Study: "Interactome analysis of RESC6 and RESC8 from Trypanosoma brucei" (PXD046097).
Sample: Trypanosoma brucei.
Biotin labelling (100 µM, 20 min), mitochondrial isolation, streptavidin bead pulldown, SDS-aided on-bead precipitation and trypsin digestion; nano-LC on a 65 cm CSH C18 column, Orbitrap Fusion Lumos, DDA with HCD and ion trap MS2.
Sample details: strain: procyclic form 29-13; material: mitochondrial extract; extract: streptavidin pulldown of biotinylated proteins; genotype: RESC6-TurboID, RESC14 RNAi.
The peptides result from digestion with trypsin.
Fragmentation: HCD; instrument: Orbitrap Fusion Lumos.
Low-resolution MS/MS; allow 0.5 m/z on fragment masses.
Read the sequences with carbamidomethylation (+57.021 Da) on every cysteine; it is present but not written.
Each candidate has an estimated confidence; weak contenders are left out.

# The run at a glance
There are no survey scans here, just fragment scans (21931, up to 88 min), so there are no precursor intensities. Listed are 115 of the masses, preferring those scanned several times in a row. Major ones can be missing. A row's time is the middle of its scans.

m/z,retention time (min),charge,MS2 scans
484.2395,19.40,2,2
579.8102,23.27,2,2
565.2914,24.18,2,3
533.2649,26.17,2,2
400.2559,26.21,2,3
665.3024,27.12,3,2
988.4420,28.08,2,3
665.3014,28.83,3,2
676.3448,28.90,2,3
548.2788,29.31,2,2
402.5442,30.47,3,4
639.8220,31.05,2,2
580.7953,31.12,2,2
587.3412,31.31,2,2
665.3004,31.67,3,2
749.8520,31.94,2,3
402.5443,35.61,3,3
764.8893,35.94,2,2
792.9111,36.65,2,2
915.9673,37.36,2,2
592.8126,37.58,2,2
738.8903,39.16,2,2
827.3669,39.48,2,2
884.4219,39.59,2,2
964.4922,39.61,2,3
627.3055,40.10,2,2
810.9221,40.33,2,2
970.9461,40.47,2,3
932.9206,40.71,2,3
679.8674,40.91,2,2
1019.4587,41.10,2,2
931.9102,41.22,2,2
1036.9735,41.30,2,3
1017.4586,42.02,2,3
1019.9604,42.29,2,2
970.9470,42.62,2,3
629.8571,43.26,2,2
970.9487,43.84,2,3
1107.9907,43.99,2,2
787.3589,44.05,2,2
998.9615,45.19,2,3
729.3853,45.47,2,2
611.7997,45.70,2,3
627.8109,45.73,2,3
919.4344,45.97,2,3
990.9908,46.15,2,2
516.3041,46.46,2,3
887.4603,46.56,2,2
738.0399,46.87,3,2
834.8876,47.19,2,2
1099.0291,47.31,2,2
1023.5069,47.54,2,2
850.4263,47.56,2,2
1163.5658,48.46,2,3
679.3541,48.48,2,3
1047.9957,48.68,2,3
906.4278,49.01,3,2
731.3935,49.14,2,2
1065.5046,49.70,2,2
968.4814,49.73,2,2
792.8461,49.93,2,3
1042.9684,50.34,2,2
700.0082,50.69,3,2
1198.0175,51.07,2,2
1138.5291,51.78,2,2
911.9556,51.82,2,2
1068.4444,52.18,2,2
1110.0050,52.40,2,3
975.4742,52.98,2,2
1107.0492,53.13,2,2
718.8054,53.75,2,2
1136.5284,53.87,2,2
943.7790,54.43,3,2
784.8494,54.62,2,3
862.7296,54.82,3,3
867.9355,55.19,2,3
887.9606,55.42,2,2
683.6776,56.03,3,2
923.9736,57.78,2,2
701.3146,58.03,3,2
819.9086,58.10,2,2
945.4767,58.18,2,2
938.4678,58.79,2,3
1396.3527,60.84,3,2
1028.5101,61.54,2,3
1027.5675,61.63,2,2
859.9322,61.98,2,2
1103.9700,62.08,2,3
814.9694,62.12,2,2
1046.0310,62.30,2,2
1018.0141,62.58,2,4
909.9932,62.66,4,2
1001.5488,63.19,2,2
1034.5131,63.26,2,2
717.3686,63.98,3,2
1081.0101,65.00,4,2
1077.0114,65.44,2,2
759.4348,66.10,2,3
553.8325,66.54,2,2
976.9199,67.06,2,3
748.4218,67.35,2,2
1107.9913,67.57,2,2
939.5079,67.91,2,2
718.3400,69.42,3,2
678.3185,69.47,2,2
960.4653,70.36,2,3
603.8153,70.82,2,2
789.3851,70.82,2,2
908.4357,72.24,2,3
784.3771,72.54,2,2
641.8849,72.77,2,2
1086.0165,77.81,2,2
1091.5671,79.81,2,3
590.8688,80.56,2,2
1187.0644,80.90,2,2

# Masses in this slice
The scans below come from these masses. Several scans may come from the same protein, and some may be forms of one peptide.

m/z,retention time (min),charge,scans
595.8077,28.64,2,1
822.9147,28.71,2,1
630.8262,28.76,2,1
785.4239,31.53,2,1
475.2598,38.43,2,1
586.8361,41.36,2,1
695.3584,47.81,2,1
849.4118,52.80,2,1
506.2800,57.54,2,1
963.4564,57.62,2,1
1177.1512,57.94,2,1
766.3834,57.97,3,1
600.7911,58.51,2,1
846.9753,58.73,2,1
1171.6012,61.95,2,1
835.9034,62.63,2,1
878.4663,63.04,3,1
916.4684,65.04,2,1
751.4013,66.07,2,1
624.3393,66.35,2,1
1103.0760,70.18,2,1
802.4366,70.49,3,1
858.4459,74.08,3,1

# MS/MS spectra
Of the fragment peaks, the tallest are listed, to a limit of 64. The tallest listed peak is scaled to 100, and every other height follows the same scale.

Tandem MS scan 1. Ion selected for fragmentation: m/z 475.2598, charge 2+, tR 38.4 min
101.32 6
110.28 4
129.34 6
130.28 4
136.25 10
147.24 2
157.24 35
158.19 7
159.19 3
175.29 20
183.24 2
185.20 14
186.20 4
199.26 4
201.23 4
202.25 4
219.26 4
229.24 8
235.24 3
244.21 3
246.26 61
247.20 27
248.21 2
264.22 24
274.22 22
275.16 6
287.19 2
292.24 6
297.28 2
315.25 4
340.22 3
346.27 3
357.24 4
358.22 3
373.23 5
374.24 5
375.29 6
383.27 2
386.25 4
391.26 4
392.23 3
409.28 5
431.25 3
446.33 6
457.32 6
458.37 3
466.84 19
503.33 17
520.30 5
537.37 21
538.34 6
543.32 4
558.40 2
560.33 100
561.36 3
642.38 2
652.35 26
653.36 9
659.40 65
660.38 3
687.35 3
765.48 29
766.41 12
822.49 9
Candidate: ALLDQYAR (confidence 0.99)
Ions assigned: imm(Y) (136.25), a2 (157.24), y1 (175.29), b2 (185.20), y2-NH3 (229.24), y2 (246.26), y3-H2O (391.26), y3 (409.28), y4-NH3 (520.30), y4 (537.37), y4 M+1 (538.34), y5 (652.35), y5 M+1 (653.36), b6-NH3 (687.35), y6 (765.48), y6 M+1 (766.41)

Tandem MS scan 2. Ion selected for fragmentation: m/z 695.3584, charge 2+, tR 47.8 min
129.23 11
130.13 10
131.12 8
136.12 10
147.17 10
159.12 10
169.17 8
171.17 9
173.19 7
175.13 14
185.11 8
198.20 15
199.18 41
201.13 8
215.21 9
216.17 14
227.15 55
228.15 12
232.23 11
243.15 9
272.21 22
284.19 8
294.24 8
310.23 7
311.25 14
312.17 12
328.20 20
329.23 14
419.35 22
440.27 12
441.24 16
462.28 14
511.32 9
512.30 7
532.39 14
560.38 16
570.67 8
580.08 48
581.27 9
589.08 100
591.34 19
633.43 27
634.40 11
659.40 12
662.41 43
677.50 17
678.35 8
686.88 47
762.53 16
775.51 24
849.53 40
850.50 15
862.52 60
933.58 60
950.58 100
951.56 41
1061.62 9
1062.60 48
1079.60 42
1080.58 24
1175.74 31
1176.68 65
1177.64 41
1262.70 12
Candidate: GGVPETSETLFPR (confidence 0.99)
Ions assigned: y1 (175.13), y2 (272.21), b4-NH3 (294.24), b4 (311.25), y3 (419.35), b5 (440.27), y4 (532.39), y10²⁺ (589.08), y5 (633.43), y5 M+1 (634.40), y6 (762.53), y7 (849.53), y7 M+1 (850.50), y8-NH3 (933.58), y8 (950.58), y8 M+1 (951.56), y9-H2O (1061.62), y9-NH3 (1062.60), y9 (1079.60), y9 M+1 (1080.58), y10 (1176.68), y10 M+1 (1177.64)

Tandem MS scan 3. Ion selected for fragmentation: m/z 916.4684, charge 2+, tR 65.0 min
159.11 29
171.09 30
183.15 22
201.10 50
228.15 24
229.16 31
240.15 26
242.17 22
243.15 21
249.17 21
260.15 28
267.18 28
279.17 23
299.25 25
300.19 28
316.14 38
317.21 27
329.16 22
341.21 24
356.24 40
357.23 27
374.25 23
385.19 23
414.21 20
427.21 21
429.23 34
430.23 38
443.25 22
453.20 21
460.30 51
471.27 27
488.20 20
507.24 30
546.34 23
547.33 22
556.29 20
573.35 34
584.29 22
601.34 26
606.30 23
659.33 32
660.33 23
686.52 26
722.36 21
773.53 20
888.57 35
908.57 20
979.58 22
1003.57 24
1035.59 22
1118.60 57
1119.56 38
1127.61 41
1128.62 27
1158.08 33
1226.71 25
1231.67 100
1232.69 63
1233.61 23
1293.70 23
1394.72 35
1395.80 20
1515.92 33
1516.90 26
Candidate: STQGNILDDSDLIAELK (confidence 0.99)
Ions assigned: b2-H2O (171.09), y2-H2O (242.17), y2 (260.15), b3-H2O (299.25), b3-NH3 (300.19), b3 (317.21), b4-H2O (356.24), b4 (374.25), y4-NH3 (443.25), y4 (460.30), b5-NH3 (471.27), b5 (488.20), y5-NH3 (556.29), y5 (573.35), b6-NH3 (584.29), b6 (601.34), y6 (686.52), y8 (888.57), y9 (1003.57), y10 (1118.60), y10 M+1 (1119.56), y11 (1231.67), y11 M+1 (1232.69), y14 (1515.92), y14 M+1 (1516.90)

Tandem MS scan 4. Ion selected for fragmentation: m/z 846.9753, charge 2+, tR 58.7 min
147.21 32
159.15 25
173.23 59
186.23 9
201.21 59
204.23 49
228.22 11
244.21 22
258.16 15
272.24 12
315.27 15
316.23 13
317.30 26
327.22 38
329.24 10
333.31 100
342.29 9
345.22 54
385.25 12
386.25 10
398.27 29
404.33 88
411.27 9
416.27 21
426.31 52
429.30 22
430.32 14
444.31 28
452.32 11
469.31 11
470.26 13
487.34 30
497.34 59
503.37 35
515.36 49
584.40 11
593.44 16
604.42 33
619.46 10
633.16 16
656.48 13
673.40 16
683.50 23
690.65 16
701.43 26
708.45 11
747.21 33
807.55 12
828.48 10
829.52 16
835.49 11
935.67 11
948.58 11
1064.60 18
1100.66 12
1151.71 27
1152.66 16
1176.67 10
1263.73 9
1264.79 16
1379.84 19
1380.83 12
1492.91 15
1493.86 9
Candidate: TVIDLSEKVN[+0.9840]YLIGK (confidence 0.99)
Ions assigned: y1 (147.21), a2 (173.23), y2-H2O (186.23), b2 (201.21), y2 (204.23), y3 (317.30), y7²⁺ (404.33), b4-H2O (411.27), b4 (429.30), y5 (593.44), y11²⁺ (633.16), y12²⁺ (690.65), y6 (708.45), y13²⁺ (747.21), y7 (807.55), y8 (935.67), y9 (1064.60), b10 (1100.66), y10 (1151.71), y10 M+1 (1152.66), b11 (1263.73), y11 (1264.79), y12 (1379.84), y12 M+1 (1380.83), y13 (1492.91), y13 M+1 (1493.86)

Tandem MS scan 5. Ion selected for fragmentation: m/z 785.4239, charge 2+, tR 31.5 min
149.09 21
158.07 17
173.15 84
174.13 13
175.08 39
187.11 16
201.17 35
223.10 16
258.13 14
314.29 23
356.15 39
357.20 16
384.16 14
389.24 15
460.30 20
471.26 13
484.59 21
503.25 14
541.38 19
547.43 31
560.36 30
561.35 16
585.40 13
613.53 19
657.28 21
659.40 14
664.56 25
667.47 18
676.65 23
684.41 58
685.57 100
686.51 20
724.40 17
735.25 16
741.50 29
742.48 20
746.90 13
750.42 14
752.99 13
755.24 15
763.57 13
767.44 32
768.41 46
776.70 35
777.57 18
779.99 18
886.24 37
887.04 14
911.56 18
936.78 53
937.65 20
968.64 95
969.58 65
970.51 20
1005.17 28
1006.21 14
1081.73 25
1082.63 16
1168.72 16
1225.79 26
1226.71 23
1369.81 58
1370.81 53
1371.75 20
Candidate: TVGSGSIGQVHSATLR (confidence 0.99)
Ions assigned: a2 (173.15), y1 (175.08), b2 (201.17), b3 (258.13), y3 (389.24), y4 (460.30), b6-H2O (471.26), y10²⁺ (541.38), y5 (547.43), y12²⁺ (613.53), b8 (659.40), y6-NH3 (667.47), y6 (684.41), y14²⁺ (685.57), y15²⁺ (735.25), precursor-H2O²⁺ (776.70), y8 (911.56), y9 (968.64), y9 M+1 (969.58), y10 (1081.73), y10 M+1 (1082.63), y11 (1168.72), y12 (1225.79), y12 M+1 (1226.71), y14 (1369.81), y14 M+1 (1370.81)

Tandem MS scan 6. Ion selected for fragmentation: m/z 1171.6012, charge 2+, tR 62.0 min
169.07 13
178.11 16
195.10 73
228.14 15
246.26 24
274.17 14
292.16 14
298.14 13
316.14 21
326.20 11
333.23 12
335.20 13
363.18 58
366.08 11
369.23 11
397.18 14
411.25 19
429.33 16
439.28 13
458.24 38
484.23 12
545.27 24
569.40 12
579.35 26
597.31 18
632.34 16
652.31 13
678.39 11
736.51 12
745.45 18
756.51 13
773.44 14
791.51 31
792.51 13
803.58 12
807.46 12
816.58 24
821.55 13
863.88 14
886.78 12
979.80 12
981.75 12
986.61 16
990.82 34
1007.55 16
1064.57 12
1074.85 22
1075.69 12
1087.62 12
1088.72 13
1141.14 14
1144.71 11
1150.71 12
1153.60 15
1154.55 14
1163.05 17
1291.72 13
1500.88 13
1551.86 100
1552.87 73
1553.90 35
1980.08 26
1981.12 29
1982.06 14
Candidate: GHPAPMSLPYGFTGIALSSPDVK (confidence 0.99)
Ions assigned: b2-NH3 (178.11), b2 (195.10), y2-H2O (228.14), y2 (246.26), b3-H2O (274.17), b3 (292.16), a4 (335.20), b4 (363.18), y4 (458.24), y5 (545.27), y6 (632.34), b7 (678.39), y7 (745.45), b8-H2O (773.44), b8 (791.51), b8 M+1 (792.51), y8 (816.58), y19-H2O²⁺ (981.75), y10 (986.61), y19²⁺ (990.82), y21²⁺ (1074.85), y11 (1087.62), y13 (1291.72), y15 (1551.86), y15 M+1 (1552.87), y19 (1980.08), y19 M+1 (1981.12), b20 (1982.06)

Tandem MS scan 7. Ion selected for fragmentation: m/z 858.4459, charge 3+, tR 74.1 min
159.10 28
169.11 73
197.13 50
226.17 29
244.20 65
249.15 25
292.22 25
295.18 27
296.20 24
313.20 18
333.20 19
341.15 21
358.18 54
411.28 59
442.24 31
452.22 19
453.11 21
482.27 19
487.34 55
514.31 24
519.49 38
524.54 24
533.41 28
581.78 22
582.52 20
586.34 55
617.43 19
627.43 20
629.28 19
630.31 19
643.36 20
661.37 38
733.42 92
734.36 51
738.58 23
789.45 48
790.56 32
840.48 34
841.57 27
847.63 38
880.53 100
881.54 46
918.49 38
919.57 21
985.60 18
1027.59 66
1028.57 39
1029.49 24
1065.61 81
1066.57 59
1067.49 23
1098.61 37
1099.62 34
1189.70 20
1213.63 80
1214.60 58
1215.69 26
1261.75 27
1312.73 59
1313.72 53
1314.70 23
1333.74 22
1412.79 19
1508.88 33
Candidate: LYKPQSSNFPVVDAFFFVENPK (confidence 0.99)
Ions assigned: y2-H2O (226.17), y2 (244.20), a2 (249.15), y3-NH3 (341.15), y3 (358.18), y4 (487.34), y8²⁺ (514.31), b9²⁺ (533.41), b10²⁺ (581.78), y5 (586.34), y6 (733.42), y6 M+1 (734.36), b13²⁺ (738.58), b15²⁺ (847.63), y7 (880.53), y7 M+1 (881.54), b8 (918.49), b8 M+1 (919.57), b17-H2O²⁺ (985.60), y8 (1027.59), y8 M+1 (1028.57), b9 (1065.61), b9 M+1 (1066.57), y9 (1098.61), y10 (1213.63), y10 M+1 (1214.60), b11 (1261.75), y11 (1312.73), y11 M+1 (1313.72), y13 (1508.88)

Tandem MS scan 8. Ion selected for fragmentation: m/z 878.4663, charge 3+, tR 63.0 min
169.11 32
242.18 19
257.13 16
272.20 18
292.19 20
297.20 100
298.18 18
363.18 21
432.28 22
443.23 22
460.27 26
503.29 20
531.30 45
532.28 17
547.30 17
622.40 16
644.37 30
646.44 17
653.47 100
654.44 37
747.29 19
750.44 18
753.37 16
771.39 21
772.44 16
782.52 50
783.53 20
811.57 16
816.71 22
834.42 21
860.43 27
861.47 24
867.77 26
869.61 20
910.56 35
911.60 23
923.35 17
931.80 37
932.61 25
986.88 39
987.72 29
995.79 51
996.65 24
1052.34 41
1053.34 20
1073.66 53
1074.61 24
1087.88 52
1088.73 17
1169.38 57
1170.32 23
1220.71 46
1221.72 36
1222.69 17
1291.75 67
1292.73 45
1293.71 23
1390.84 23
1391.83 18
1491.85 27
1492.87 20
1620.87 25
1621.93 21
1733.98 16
Candidate: PAQYAIQQLETVAFYKEPLGNPR (confidence 0.99)
Ions assigned: b2 (169.11), y2 (272.20), b3 (297.20), a4 (432.28), y4 or b4-NH3 (443.23), b4 (460.27), a5 (503.29), b5 (531.30), b5 M+1 (532.28), b11²⁺ (622.40), b6 (644.37), y11²⁺ (646.44), y6 (653.47), y6 M+1 (654.44), y7 (782.52), y7 M+1 (783.53), y15²⁺ (867.77), y8 (910.56), y8 M+1 (911.60), y16²⁺ (931.80), y17²⁺ (995.79), y18²⁺ (1052.34), y9 (1073.66), y9 M+1 (1074.61), y19²⁺ (1087.88), y20²⁺ (1169.38), y10 (1220.71), y10 M+1 (1221.72), y11 (1291.75), y11 M+1 (1292.73), y12 (1390.84), y12 M+1 (1391.83), y13 (1491.85), y13 M+1 (1492.87), y14 (1620.87), y14 M+1 (1621.93), y15 (1733.98)

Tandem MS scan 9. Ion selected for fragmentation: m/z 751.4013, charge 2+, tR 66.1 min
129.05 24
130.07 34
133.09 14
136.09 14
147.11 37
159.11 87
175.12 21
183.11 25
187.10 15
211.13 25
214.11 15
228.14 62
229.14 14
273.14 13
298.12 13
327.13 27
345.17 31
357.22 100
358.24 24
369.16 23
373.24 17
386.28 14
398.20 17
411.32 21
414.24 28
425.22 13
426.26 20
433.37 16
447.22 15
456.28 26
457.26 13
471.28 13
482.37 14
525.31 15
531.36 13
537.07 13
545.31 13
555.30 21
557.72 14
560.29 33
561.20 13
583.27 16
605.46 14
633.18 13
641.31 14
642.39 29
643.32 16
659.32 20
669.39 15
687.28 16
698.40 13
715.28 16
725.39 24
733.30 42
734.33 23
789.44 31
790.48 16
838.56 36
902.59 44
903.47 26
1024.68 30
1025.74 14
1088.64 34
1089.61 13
Candidate: LNWWLM[+15.9949]GEVPIK (confidence 0.99)
Ions assigned: y1-H2O (129.05), y1-NH3 (130.07), y1 (147.11), imm(W) (159.11), b2-NH3 (211.13), b2 (228.14), y3 (357.22), y3 M+1 (358.24), a3 (386.28), b3 (414.24), y4 (456.28), b4-NH3 (583.27), y6 (642.39), y6 M+1 (643.32), y7 (789.44), y7 M+1 (790.48), y8 (902.59), y8 M+1 (903.47), y9 (1088.64), y9 M+1 (1089.61)

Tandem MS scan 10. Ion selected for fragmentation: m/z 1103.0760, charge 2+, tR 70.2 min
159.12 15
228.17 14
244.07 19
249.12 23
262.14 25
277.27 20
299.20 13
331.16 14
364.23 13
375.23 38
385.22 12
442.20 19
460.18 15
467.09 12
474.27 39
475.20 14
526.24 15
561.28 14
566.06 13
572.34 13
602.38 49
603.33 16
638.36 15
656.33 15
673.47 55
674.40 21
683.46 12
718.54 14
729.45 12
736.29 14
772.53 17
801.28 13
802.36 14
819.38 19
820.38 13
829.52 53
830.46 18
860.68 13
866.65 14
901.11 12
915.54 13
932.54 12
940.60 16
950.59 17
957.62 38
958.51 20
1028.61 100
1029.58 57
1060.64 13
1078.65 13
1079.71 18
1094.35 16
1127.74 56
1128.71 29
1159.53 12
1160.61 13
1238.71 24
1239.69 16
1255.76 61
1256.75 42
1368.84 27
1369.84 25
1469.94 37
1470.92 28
Candidate: YLSENETLQVAQGVAGAVLDK (confidence 0.99)
Ions assigned: a2 (249.12), y2 (262.14), b2 (277.27), b3 (364.23), y3 (375.23), y4 (474.27), y6 (602.38), y6 M+1 (603.33), y7-NH3 (656.33), y7 (673.47), y7 M+1 (674.40), b6 (736.29), y8 (772.53), b7-H2O (819.38), y9 (829.52), y9 M+1 (830.46), b8-H2O (932.54), y10-NH3 (940.60), b8 (950.59), y10 (957.62), y10 M+1 (958.51), y11 (1028.61), y11 M+1 (1029.58), b9-H2O (1060.64), b9 (1078.65), precursor-H2O²⁺ (1094.35), y12 (1127.74), y12 M+1 (1128.71), b10-H2O (1159.53), b10-NH3 (1160.61), y13-NH3 (1238.71), y13-NH3 M+1 (1239.69), y13 (1255.76), y13 M+1 (1256.75), y14 (1368.84), y14 M+1 (1369.84), y15 (1469.94), y15 M+1 (1470.92)

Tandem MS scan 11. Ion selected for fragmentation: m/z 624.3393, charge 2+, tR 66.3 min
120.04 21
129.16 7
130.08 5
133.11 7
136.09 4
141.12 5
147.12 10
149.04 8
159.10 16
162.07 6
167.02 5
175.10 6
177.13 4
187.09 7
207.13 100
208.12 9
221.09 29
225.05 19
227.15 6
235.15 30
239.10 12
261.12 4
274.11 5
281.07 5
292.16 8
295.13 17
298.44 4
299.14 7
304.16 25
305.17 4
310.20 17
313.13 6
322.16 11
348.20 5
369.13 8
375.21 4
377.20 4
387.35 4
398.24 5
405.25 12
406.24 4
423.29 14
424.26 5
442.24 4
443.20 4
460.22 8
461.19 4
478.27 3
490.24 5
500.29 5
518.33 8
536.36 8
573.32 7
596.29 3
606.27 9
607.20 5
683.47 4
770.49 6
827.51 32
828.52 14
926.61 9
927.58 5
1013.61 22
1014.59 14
Candidate: SFSVGSFLLYK (confidence 0.99)
Ions assigned: imm(F) (120.04), y1-H2O (129.16), imm(Y) (136.09), y1 (147.12), a2 (207.13), b2 (235.15), y2-H2O (292.16), b3-H2O (304.16), y2 (310.20), b3 (322.16), y3-H2O (405.25), y3 (423.29), y3 M+1 (424.26), b5-H2O (460.22), b5 (478.27), y4-H2O (518.33), y4 (536.36), y5 (683.47), y6 (770.49), y7 (827.51), y7 M+1 (828.52), y8 (926.61), y8 M+1 (927.58), y9 (1013.61), y9 M+1 (1014.59)

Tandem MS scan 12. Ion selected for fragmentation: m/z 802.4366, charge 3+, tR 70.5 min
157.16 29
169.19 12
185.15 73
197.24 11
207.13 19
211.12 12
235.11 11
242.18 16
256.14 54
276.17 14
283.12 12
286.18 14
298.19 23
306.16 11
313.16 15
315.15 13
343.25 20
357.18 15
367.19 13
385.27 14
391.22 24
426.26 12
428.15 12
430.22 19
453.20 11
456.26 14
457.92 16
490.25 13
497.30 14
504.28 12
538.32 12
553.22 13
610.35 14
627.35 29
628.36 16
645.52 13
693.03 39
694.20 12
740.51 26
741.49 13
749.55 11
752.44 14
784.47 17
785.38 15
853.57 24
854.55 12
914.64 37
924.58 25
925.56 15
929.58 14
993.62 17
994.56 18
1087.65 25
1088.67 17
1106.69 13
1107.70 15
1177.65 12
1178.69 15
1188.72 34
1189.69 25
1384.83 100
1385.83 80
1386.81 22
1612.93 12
Candidate: LAAYFGAVDLPVTYALINQHTK (confidence 0.99)
Ions assigned: a2 (157.16), b2 (185.15), b3 (256.14), y3-H2O (367.19), y3 (385.27), y11³⁺ (430.22), a5 or y14³⁺ (538.32), y5-NH3 (610.35), y5 (627.35), y12²⁺ (693.03), y6 (740.51), y13²⁺ (749.55), y7 (853.57), y7 M+1 (854.55), y8 (924.58), y8 M+1 (925.56), a10 (993.62), y9 (1087.65), y9 M+1 (1088.67), y10 (1188.72), y10 M+1 (1189.69), y12 (1384.83), y12 M+1 (1385.83), y14 (1612.93)

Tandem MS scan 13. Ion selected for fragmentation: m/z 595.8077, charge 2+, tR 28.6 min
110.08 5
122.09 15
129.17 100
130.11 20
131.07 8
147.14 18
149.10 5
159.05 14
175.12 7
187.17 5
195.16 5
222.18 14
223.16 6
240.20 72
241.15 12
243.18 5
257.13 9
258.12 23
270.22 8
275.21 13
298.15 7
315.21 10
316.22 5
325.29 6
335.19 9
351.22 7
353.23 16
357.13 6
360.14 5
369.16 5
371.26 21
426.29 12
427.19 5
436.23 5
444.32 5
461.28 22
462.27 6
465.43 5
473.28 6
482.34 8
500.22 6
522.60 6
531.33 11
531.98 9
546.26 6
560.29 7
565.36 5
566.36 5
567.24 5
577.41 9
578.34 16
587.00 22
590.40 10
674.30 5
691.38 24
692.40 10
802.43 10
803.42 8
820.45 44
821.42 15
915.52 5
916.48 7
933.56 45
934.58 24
Candidate: EKIETEWQK (confidence 0.99)
Ions assigned: y1-H2O (129.17), y1 (147.14), imm(W) (159.05), b2-H2O (240.20), y2-H2O (257.13), b2 (258.12), y2 (275.21), b3-H2O (353.23), b3 (371.26), y3-NH3 (444.32), y3 (461.28), y3 M+1 (462.27), b4-H2O (482.34), b4 (500.22), y8²⁺ (531.33), precursor-H2O²⁺ (587.00), y4 (590.40), y5-NH3 (674.30), y5 (691.38), y5 M+1 (692.40), y6-H2O (802.43), y6 (820.45), y6 M+1 (821.42), y7-H2O (915.52), y7 (933.56), y7 M+1 (934.58)

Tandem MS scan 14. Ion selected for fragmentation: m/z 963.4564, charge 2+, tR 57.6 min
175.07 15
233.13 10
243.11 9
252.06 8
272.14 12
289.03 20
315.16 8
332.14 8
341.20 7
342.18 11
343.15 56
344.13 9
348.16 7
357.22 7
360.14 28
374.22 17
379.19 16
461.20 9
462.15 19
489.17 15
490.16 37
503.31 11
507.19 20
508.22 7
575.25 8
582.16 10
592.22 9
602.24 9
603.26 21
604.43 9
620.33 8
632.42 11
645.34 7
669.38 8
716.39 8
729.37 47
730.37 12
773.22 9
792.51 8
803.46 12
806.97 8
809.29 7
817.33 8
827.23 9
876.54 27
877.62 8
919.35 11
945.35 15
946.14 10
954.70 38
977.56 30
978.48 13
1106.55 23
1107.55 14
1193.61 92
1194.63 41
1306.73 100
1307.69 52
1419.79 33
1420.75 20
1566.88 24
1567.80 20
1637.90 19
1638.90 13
Candidate: QCAFILSETFPEEAQR (confidence 0.99)
Ions assigned: y1 (175.07), b2-NH3 (272.14), b2 (289.03), a3 (332.14), b3-H2O (342.18), b3-NH3 (343.15), y3-NH3 (357.22), b3 (360.14), y3 (374.22), b4-H2O or y8²⁺ (489.17), b4-NH3 (490.16), y4 (503.31), b4 (507.19), b4 M+1 (508.22), b5-H2O (602.24), b5-NH3 (603.26), b5-NH3 M+1 (604.43), b5 (620.33), y5 (632.42), b6-NH3 (716.39), y6 (729.37), y6 M+1 (730.37), a7 (792.51), b7-NH3 (803.46), y7 (876.54), y7 M+1 (877.62), precursor-H2O²⁺ (954.70), y8 (977.56), y8 M+1 (978.48), y9 (1106.55), y9 M+1 (1107.55), y10 (1193.61), y10 M+1 (1194.63), y11 (1306.73), y11 M+1 (1307.69), y12 (1419.79), y12 M+1 (1420.75), y13 (1566.88), y13 M+1 (1567.80), y14 (1637.90), y14 M+1 (1638.90)

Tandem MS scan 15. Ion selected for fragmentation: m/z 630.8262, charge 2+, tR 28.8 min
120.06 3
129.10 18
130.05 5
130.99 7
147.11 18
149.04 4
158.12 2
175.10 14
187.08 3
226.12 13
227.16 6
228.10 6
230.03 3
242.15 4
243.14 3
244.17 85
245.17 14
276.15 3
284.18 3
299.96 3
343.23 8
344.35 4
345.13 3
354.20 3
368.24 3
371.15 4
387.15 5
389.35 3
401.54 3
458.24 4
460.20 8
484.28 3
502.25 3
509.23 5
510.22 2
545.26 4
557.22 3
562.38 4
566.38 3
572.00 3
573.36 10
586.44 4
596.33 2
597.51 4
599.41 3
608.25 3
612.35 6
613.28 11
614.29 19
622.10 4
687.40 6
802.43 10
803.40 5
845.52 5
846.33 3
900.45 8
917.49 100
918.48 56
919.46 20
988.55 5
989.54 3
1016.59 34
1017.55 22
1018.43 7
Candidate: RATMINDDVPK isolated at M+1 (confidence 0.90); else SRLTDVTEDPK (confidence 0.05)
More than one sequence is compatible with the scan.
Ions assigned under the best match: y1-H2O or a1 (129.10), y1 (147.11), y2-H2O (226.12), b2 (228.10), y2 (244.17), y3 (343.23), y4 (458.24), b4 (460.20), y5 or b5 (573.36), b7 (802.43), b7 M+1 (803.40), b8-NH3 (900.45), b8 (917.49), b8 M+1 (918.48), a9 (988.55), b9 (1016.59), b9 M+1 (1017.55)

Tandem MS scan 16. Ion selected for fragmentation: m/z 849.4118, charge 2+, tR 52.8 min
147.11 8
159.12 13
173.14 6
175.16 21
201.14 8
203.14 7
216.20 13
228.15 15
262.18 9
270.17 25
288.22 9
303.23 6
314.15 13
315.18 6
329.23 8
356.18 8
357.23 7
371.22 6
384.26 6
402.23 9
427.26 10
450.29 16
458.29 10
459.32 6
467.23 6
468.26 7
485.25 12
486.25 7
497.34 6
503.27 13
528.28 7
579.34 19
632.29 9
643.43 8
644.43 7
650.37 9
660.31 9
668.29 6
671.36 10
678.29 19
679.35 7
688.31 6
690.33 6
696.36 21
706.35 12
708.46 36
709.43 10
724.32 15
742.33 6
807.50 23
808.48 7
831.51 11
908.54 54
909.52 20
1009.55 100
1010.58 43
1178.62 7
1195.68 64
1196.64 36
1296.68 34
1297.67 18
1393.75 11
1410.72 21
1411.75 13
Candidate: SSLNTWTTVEEFQR (confidence 0.99)
Ions assigned: a2 (147.11), imm(W) (159.12), b2 or y1 (175.16), b3-H2O (270.17), b3 (288.22), y2 (303.23), b4-H2O (384.26), b4 (402.23), y3 (450.29), b5-H2O (485.25), b5 (503.27), y4 (579.34), b6-H2O (671.36), y5-H2O (690.33), y5 (708.46), y5 M+1 (709.43), y6 (807.50), y6 M+1 (808.48), y7 (908.54), y7 M+1 (909.52), y8 (1009.55), y8 M+1 (1010.58), y9-NH3 (1178.62), y9 (1195.68), y9 M+1 (1196.64), y10 (1296.68), y10 M+1 (1297.67), y11-NH3 (1393.75), y11 (1410.72), y11 M+1 (1411.75)

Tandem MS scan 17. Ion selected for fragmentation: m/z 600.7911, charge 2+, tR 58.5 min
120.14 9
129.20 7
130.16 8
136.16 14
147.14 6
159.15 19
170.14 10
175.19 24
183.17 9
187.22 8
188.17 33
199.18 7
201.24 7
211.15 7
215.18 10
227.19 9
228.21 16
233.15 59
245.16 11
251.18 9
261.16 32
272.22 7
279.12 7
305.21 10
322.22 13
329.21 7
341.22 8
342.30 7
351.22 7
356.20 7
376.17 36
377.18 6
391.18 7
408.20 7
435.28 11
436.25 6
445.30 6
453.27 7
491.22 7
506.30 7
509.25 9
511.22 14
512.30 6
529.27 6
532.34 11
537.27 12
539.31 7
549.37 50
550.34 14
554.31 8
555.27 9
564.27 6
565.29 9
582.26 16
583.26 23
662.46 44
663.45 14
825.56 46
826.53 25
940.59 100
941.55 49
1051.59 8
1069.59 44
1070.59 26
Candidate: MEDYINIFR (confidence 0.99)
Ions assigned: imm(F) (120.14), imm(Y) (136.16), y1 (175.19), a2 (233.15), b2 (261.16), y2-NH3 (305.21), y2 (322.22), b3 (376.17), b3 M+1 (377.18), y3 (435.28), a4 (511.22), y4-NH3 (532.34), b4 (539.31), y4 (549.37), y4 M+1 (550.34), y5 (662.46), y5 M+1 (663.45), y6 (825.56), y6 M+1 (826.53), y7 (940.59), y7 M+1 (941.55), y8-H2O (1051.59), y8 (1069.59), y8 M+1 (1070.59)

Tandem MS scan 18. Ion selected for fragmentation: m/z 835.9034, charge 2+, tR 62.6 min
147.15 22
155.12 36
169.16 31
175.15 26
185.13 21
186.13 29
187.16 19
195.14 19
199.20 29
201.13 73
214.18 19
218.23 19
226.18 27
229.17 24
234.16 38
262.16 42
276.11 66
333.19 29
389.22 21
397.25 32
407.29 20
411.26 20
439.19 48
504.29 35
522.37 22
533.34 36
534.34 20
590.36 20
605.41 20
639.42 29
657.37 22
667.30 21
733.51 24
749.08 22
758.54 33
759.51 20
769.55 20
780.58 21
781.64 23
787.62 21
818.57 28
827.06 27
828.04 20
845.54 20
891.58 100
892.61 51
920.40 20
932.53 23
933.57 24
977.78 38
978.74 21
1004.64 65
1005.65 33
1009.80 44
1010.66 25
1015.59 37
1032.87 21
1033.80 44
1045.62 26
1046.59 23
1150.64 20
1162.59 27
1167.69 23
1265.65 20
Candidate: DICDYLGTSLSLDAK (confidence 0.99)
Ions assigned: y1 (147.15), a2 (201.13), y2 (218.23), b2 (229.17), y3 (333.19), b3 (389.22), b4 (504.29), y5 (533.34), b5 (667.30), y7 (733.51), precursor-H2O²⁺ (827.06), y9 (891.58), y9 M+1 (892.61), b8-H2O (920.40), y10 (1004.64), y10 M+1 (1005.65), y11-NH3 (1150.64), y11 (1167.69), y12-NH3 (1265.65)

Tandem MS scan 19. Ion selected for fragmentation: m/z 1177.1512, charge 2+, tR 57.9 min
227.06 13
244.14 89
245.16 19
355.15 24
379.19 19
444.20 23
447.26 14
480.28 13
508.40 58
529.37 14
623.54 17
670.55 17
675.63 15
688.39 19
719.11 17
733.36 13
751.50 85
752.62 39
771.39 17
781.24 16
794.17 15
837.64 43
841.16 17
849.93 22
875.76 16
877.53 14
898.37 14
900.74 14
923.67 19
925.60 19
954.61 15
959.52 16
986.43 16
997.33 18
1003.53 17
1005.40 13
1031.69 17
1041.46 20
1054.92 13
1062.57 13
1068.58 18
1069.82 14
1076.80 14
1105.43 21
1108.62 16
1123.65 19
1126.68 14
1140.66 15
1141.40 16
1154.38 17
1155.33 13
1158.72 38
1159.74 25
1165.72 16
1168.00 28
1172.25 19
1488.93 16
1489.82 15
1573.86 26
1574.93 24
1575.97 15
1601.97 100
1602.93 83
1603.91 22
Candidate: LTSYVDLPNRDTLLPPIAEPK isolated at M+1 (confidence 0.99)
Ions assigned: y2 (244.14), y3-H2O (355.15), y4 (444.20), b4-H2O (447.26), y12²⁺ (675.63), y7 (751.50), y7 M+1 (752.62), y14²⁺ (781.24), y15²⁺ (837.64), b9-NH3 (986.43), b9 (1003.53), precursor-H2O²⁺ (1168.00), b13 (1488.93), b13 M+1 (1489.82), b14 (1601.97), b14 M+1 (1602.93)

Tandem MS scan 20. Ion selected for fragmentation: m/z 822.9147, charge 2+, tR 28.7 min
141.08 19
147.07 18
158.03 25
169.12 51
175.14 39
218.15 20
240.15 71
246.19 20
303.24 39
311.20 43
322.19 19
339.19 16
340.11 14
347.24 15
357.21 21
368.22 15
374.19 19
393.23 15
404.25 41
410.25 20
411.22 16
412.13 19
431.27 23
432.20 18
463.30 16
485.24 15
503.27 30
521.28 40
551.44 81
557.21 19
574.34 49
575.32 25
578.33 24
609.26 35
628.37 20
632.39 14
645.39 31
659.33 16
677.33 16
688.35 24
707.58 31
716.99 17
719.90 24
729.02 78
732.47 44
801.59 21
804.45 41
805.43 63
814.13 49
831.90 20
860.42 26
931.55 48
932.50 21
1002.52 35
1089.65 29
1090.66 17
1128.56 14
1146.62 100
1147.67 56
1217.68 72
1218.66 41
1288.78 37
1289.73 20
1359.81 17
Candidate: STPAAAGSAAQSAGIGEAK (confidence 0.99)
Ions assigned: y1 (147.07), y2 (218.15), b4-H2O (339.19), y3 (347.24), b4 (357.21), y4 (404.25), b5-H2O (410.25), y6 (574.34), y14²⁺ (609.26), y7-NH3 (628.37), y7 (645.39), y17-H2O²⁺ (719.90), y17²⁺ (729.02), y8 (732.47), precursor-H2O²⁺ (814.13), y9 (860.42), y10 (931.55), y10 M+1 (932.50), y11 (1002.52), y12 (1089.65), y12 M+1 (1090.66), b14 (1128.56), y13 (1146.62), y13 M+1 (1147.67), y14 (1217.68), y14 M+1 (1218.66), y15 (1288.78), y15 M+1 (1289.73), y16 (1359.81)

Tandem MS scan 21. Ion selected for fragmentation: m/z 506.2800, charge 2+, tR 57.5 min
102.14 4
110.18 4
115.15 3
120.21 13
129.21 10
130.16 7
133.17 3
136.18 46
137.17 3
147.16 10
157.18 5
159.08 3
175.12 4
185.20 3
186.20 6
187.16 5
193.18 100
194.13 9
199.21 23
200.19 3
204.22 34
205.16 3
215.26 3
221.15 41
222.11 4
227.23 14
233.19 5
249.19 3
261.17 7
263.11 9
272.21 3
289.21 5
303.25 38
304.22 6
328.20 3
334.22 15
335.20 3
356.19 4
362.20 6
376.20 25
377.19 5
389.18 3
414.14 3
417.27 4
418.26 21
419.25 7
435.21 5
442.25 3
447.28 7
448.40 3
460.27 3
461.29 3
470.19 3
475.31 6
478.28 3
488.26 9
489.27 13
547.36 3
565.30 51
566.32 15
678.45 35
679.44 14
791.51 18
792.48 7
Candidate: GYLIFDVGK (confidence 0.99)
Ions assigned: imm(F) (120.21), y1-H2O (129.21), imm(Y) (136.18), y1 (147.16), y2-H2O (186.20), a2 (193.18), y2 (204.22), b2 (221.15), y3 (303.25), b3 (334.22), y4 (418.26), y4 M+1 (419.25), b4 (447.28), b4 M+1 (448.40), y5-H2O (547.36), y5 (565.30), y5 M+1 (566.32), y6 (678.45), y6 M+1 (679.44), y7 (791.51), y7 M+1 (792.48)

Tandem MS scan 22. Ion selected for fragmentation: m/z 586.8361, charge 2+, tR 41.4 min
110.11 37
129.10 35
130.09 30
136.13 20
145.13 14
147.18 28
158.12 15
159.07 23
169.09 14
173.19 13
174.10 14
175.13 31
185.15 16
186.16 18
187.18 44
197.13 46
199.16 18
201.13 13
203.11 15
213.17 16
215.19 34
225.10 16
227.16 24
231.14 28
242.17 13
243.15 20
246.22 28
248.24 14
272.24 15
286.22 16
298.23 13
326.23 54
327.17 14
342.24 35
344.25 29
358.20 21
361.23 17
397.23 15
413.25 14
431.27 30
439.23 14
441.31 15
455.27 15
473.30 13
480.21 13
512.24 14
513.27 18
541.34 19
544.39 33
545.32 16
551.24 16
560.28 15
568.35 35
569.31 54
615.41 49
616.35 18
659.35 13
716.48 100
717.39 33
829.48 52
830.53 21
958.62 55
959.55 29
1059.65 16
Candidate: LTELTALQQR (confidence 0.99)
Ions assigned: y1-NH3 (158.12), y1 (175.13), a2 (187.18), b2-H2O (197.13), b2 (215.19), y2-NH3 (286.22), b3-H2O (326.23), b3 (344.25), y3-H2O (413.25), y3 (431.27), b4-H2O (439.23), y4 (544.39), y5 (615.41), y5 M+1 (616.35), y6 (716.48), y6 M+1 (717.39), y7 (829.48), y7 M+1 (830.53), y8 (958.62), y8 M+1 (959.55), y9 (1059.65)

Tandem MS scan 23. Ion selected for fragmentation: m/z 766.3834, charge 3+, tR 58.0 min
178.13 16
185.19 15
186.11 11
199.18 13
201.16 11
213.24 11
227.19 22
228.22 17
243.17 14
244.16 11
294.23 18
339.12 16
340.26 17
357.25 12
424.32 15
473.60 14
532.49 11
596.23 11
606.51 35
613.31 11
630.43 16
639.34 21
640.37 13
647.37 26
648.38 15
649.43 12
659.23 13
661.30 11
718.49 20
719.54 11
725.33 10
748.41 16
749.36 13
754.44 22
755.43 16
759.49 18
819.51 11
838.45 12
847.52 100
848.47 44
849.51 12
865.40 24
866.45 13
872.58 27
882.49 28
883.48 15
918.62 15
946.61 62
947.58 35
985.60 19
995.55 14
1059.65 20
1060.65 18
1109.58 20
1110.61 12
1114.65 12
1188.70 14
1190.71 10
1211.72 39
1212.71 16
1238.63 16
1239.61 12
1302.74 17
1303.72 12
Candidate: RYIVDAEVLENIQDTDEFK (confidence 0.99)
Ions assigned: y2 (294.23), b7²⁺ (424.32), b4 (532.49), b5-NH3 (630.43), y5 (639.34), b5 (647.37), b6 (718.49), b6 M+1 (719.54), y6 (754.44), a7 (819.51), b7 (847.52), b7 M+1 (848.47), y7-NH3 (865.40), y7-NH3 M+1 (866.45), y7 (882.49), a8 (918.62), b8 (946.61), b8 M+1 (947.58), y8 (995.55), b9 (1059.65), y9 (1109.58), y9 M+1 (1110.61), b10 (1188.70), y10 (1238.63), y10 M+1 (1239.61), b11 (1302.74), b11 M+1 (1303.72)

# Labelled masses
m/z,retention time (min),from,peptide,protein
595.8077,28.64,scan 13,EKIETEWQK,Tb927.5.295b
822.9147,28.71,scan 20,STPAAAGSAAQSAGIGEAK,"Mitochondrial processing peptidase alpha subunit, putative (Q386B6)"
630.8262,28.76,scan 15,RATMINDDVPK isolated at M+1,Uncharacterized protein (Q389K6)
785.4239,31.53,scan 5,TVGSGSIGQVHSATLR,Protein kinase domain-containing protein (Q38AA0)
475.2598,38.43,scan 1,ALLDQYAR,"Mitochondrial processing peptidase alpha subunit, putative (Q386B6)"
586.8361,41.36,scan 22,LTELTALQQR,Mitochondrial RNA binding protein (Q381A0)
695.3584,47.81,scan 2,GGVPETSETLFPR,Tb03.28C22.770
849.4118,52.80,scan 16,SSLNTWTTVEEFQR,Uncharacterized protein (Q585A6)
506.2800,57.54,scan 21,GYLIFDVGK,Tb927.5.295b
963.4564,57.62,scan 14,QCAFILSETFPEEAQR,Mitochondrial RNA binding protein (Q381A0)
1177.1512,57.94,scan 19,LTSYVDLPNRDTLLPPIAEPK isolated at M+1,Tb03.28C22.770
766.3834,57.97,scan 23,RYIVDAEVLENIQDTDEFK,Tb927.5.295b
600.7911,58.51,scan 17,MEDYINIFR,Tb927.5.295b
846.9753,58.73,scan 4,TVIDLSEKVN[+0.9840]YLIGK,Tb927.5.295b
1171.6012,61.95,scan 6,GHPAPMSLPYGFTGIALSSPDVK,Tb927.5.295b
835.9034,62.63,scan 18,DICDYLGTSLSLDAK,"Mitochondrial processing peptidase alpha subunit, putative (Q386B6)"
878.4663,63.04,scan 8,PAQYAIQQLETVAFYKEPLGNPR,"Mitochondrial processing peptidase alpha subunit, putative (Q386B6)"
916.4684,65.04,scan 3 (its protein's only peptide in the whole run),STQGNILDDSDLIAELK,"Dynein heavy chain, putative (Q383F6) (rests on one peptide)"
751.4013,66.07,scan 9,LNWWLM[+15.9949]GEVPIK,Tb927.5.295b
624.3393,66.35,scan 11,SFSVGSFLLYK,Tb927.5.295b
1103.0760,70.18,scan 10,YLSENETLQVAQGVAGAVLDK,Inosine-5'-monophosphate dehydrogenase (P50098)
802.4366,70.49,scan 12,LAAYFGAVDLPVTYALINQHTK,Mitochondrial RNA binding protein (Q381A0)
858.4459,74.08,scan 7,LYKPQSSNFPVVDAFFFVENPK,Tb927.5.295b

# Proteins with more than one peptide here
- Scans 1, 8, 18 and 20: 4 peptides of Mitochondrial processing peptidase alpha subunit, putative (Tb11.02.1480, Q386B6). These scans cover residues 41-59, 207-229, 243-250 and 448-462 of its 518 residues.
- Scans 2 and 19: 2 peptides of EF-hand domain-containing protein (Tb03.28C22.770, Q57WB1). These scans cover residues 45-78 of its 176 residues.
- Scans 4, 6, 7, 9, 11, 13, 17, 21 and 23: 9 peptides of Retrotransposon hotspot (RHS) protein 1 (Tb927.5.295b, B2ZWB7). These scans cover residues 110-128, 132-146, 315-326, 341-351, 413-444, 492-500, 540-548 and 688-709 of its 829 residues.
- Scans 12, 14 and 22: 3 peptides of Mitochondrial RNA binding protein (Tb11.01.8620, Q381A0). These scans cover residues 158-167, 207-228 and 315-330 of its 592 residues.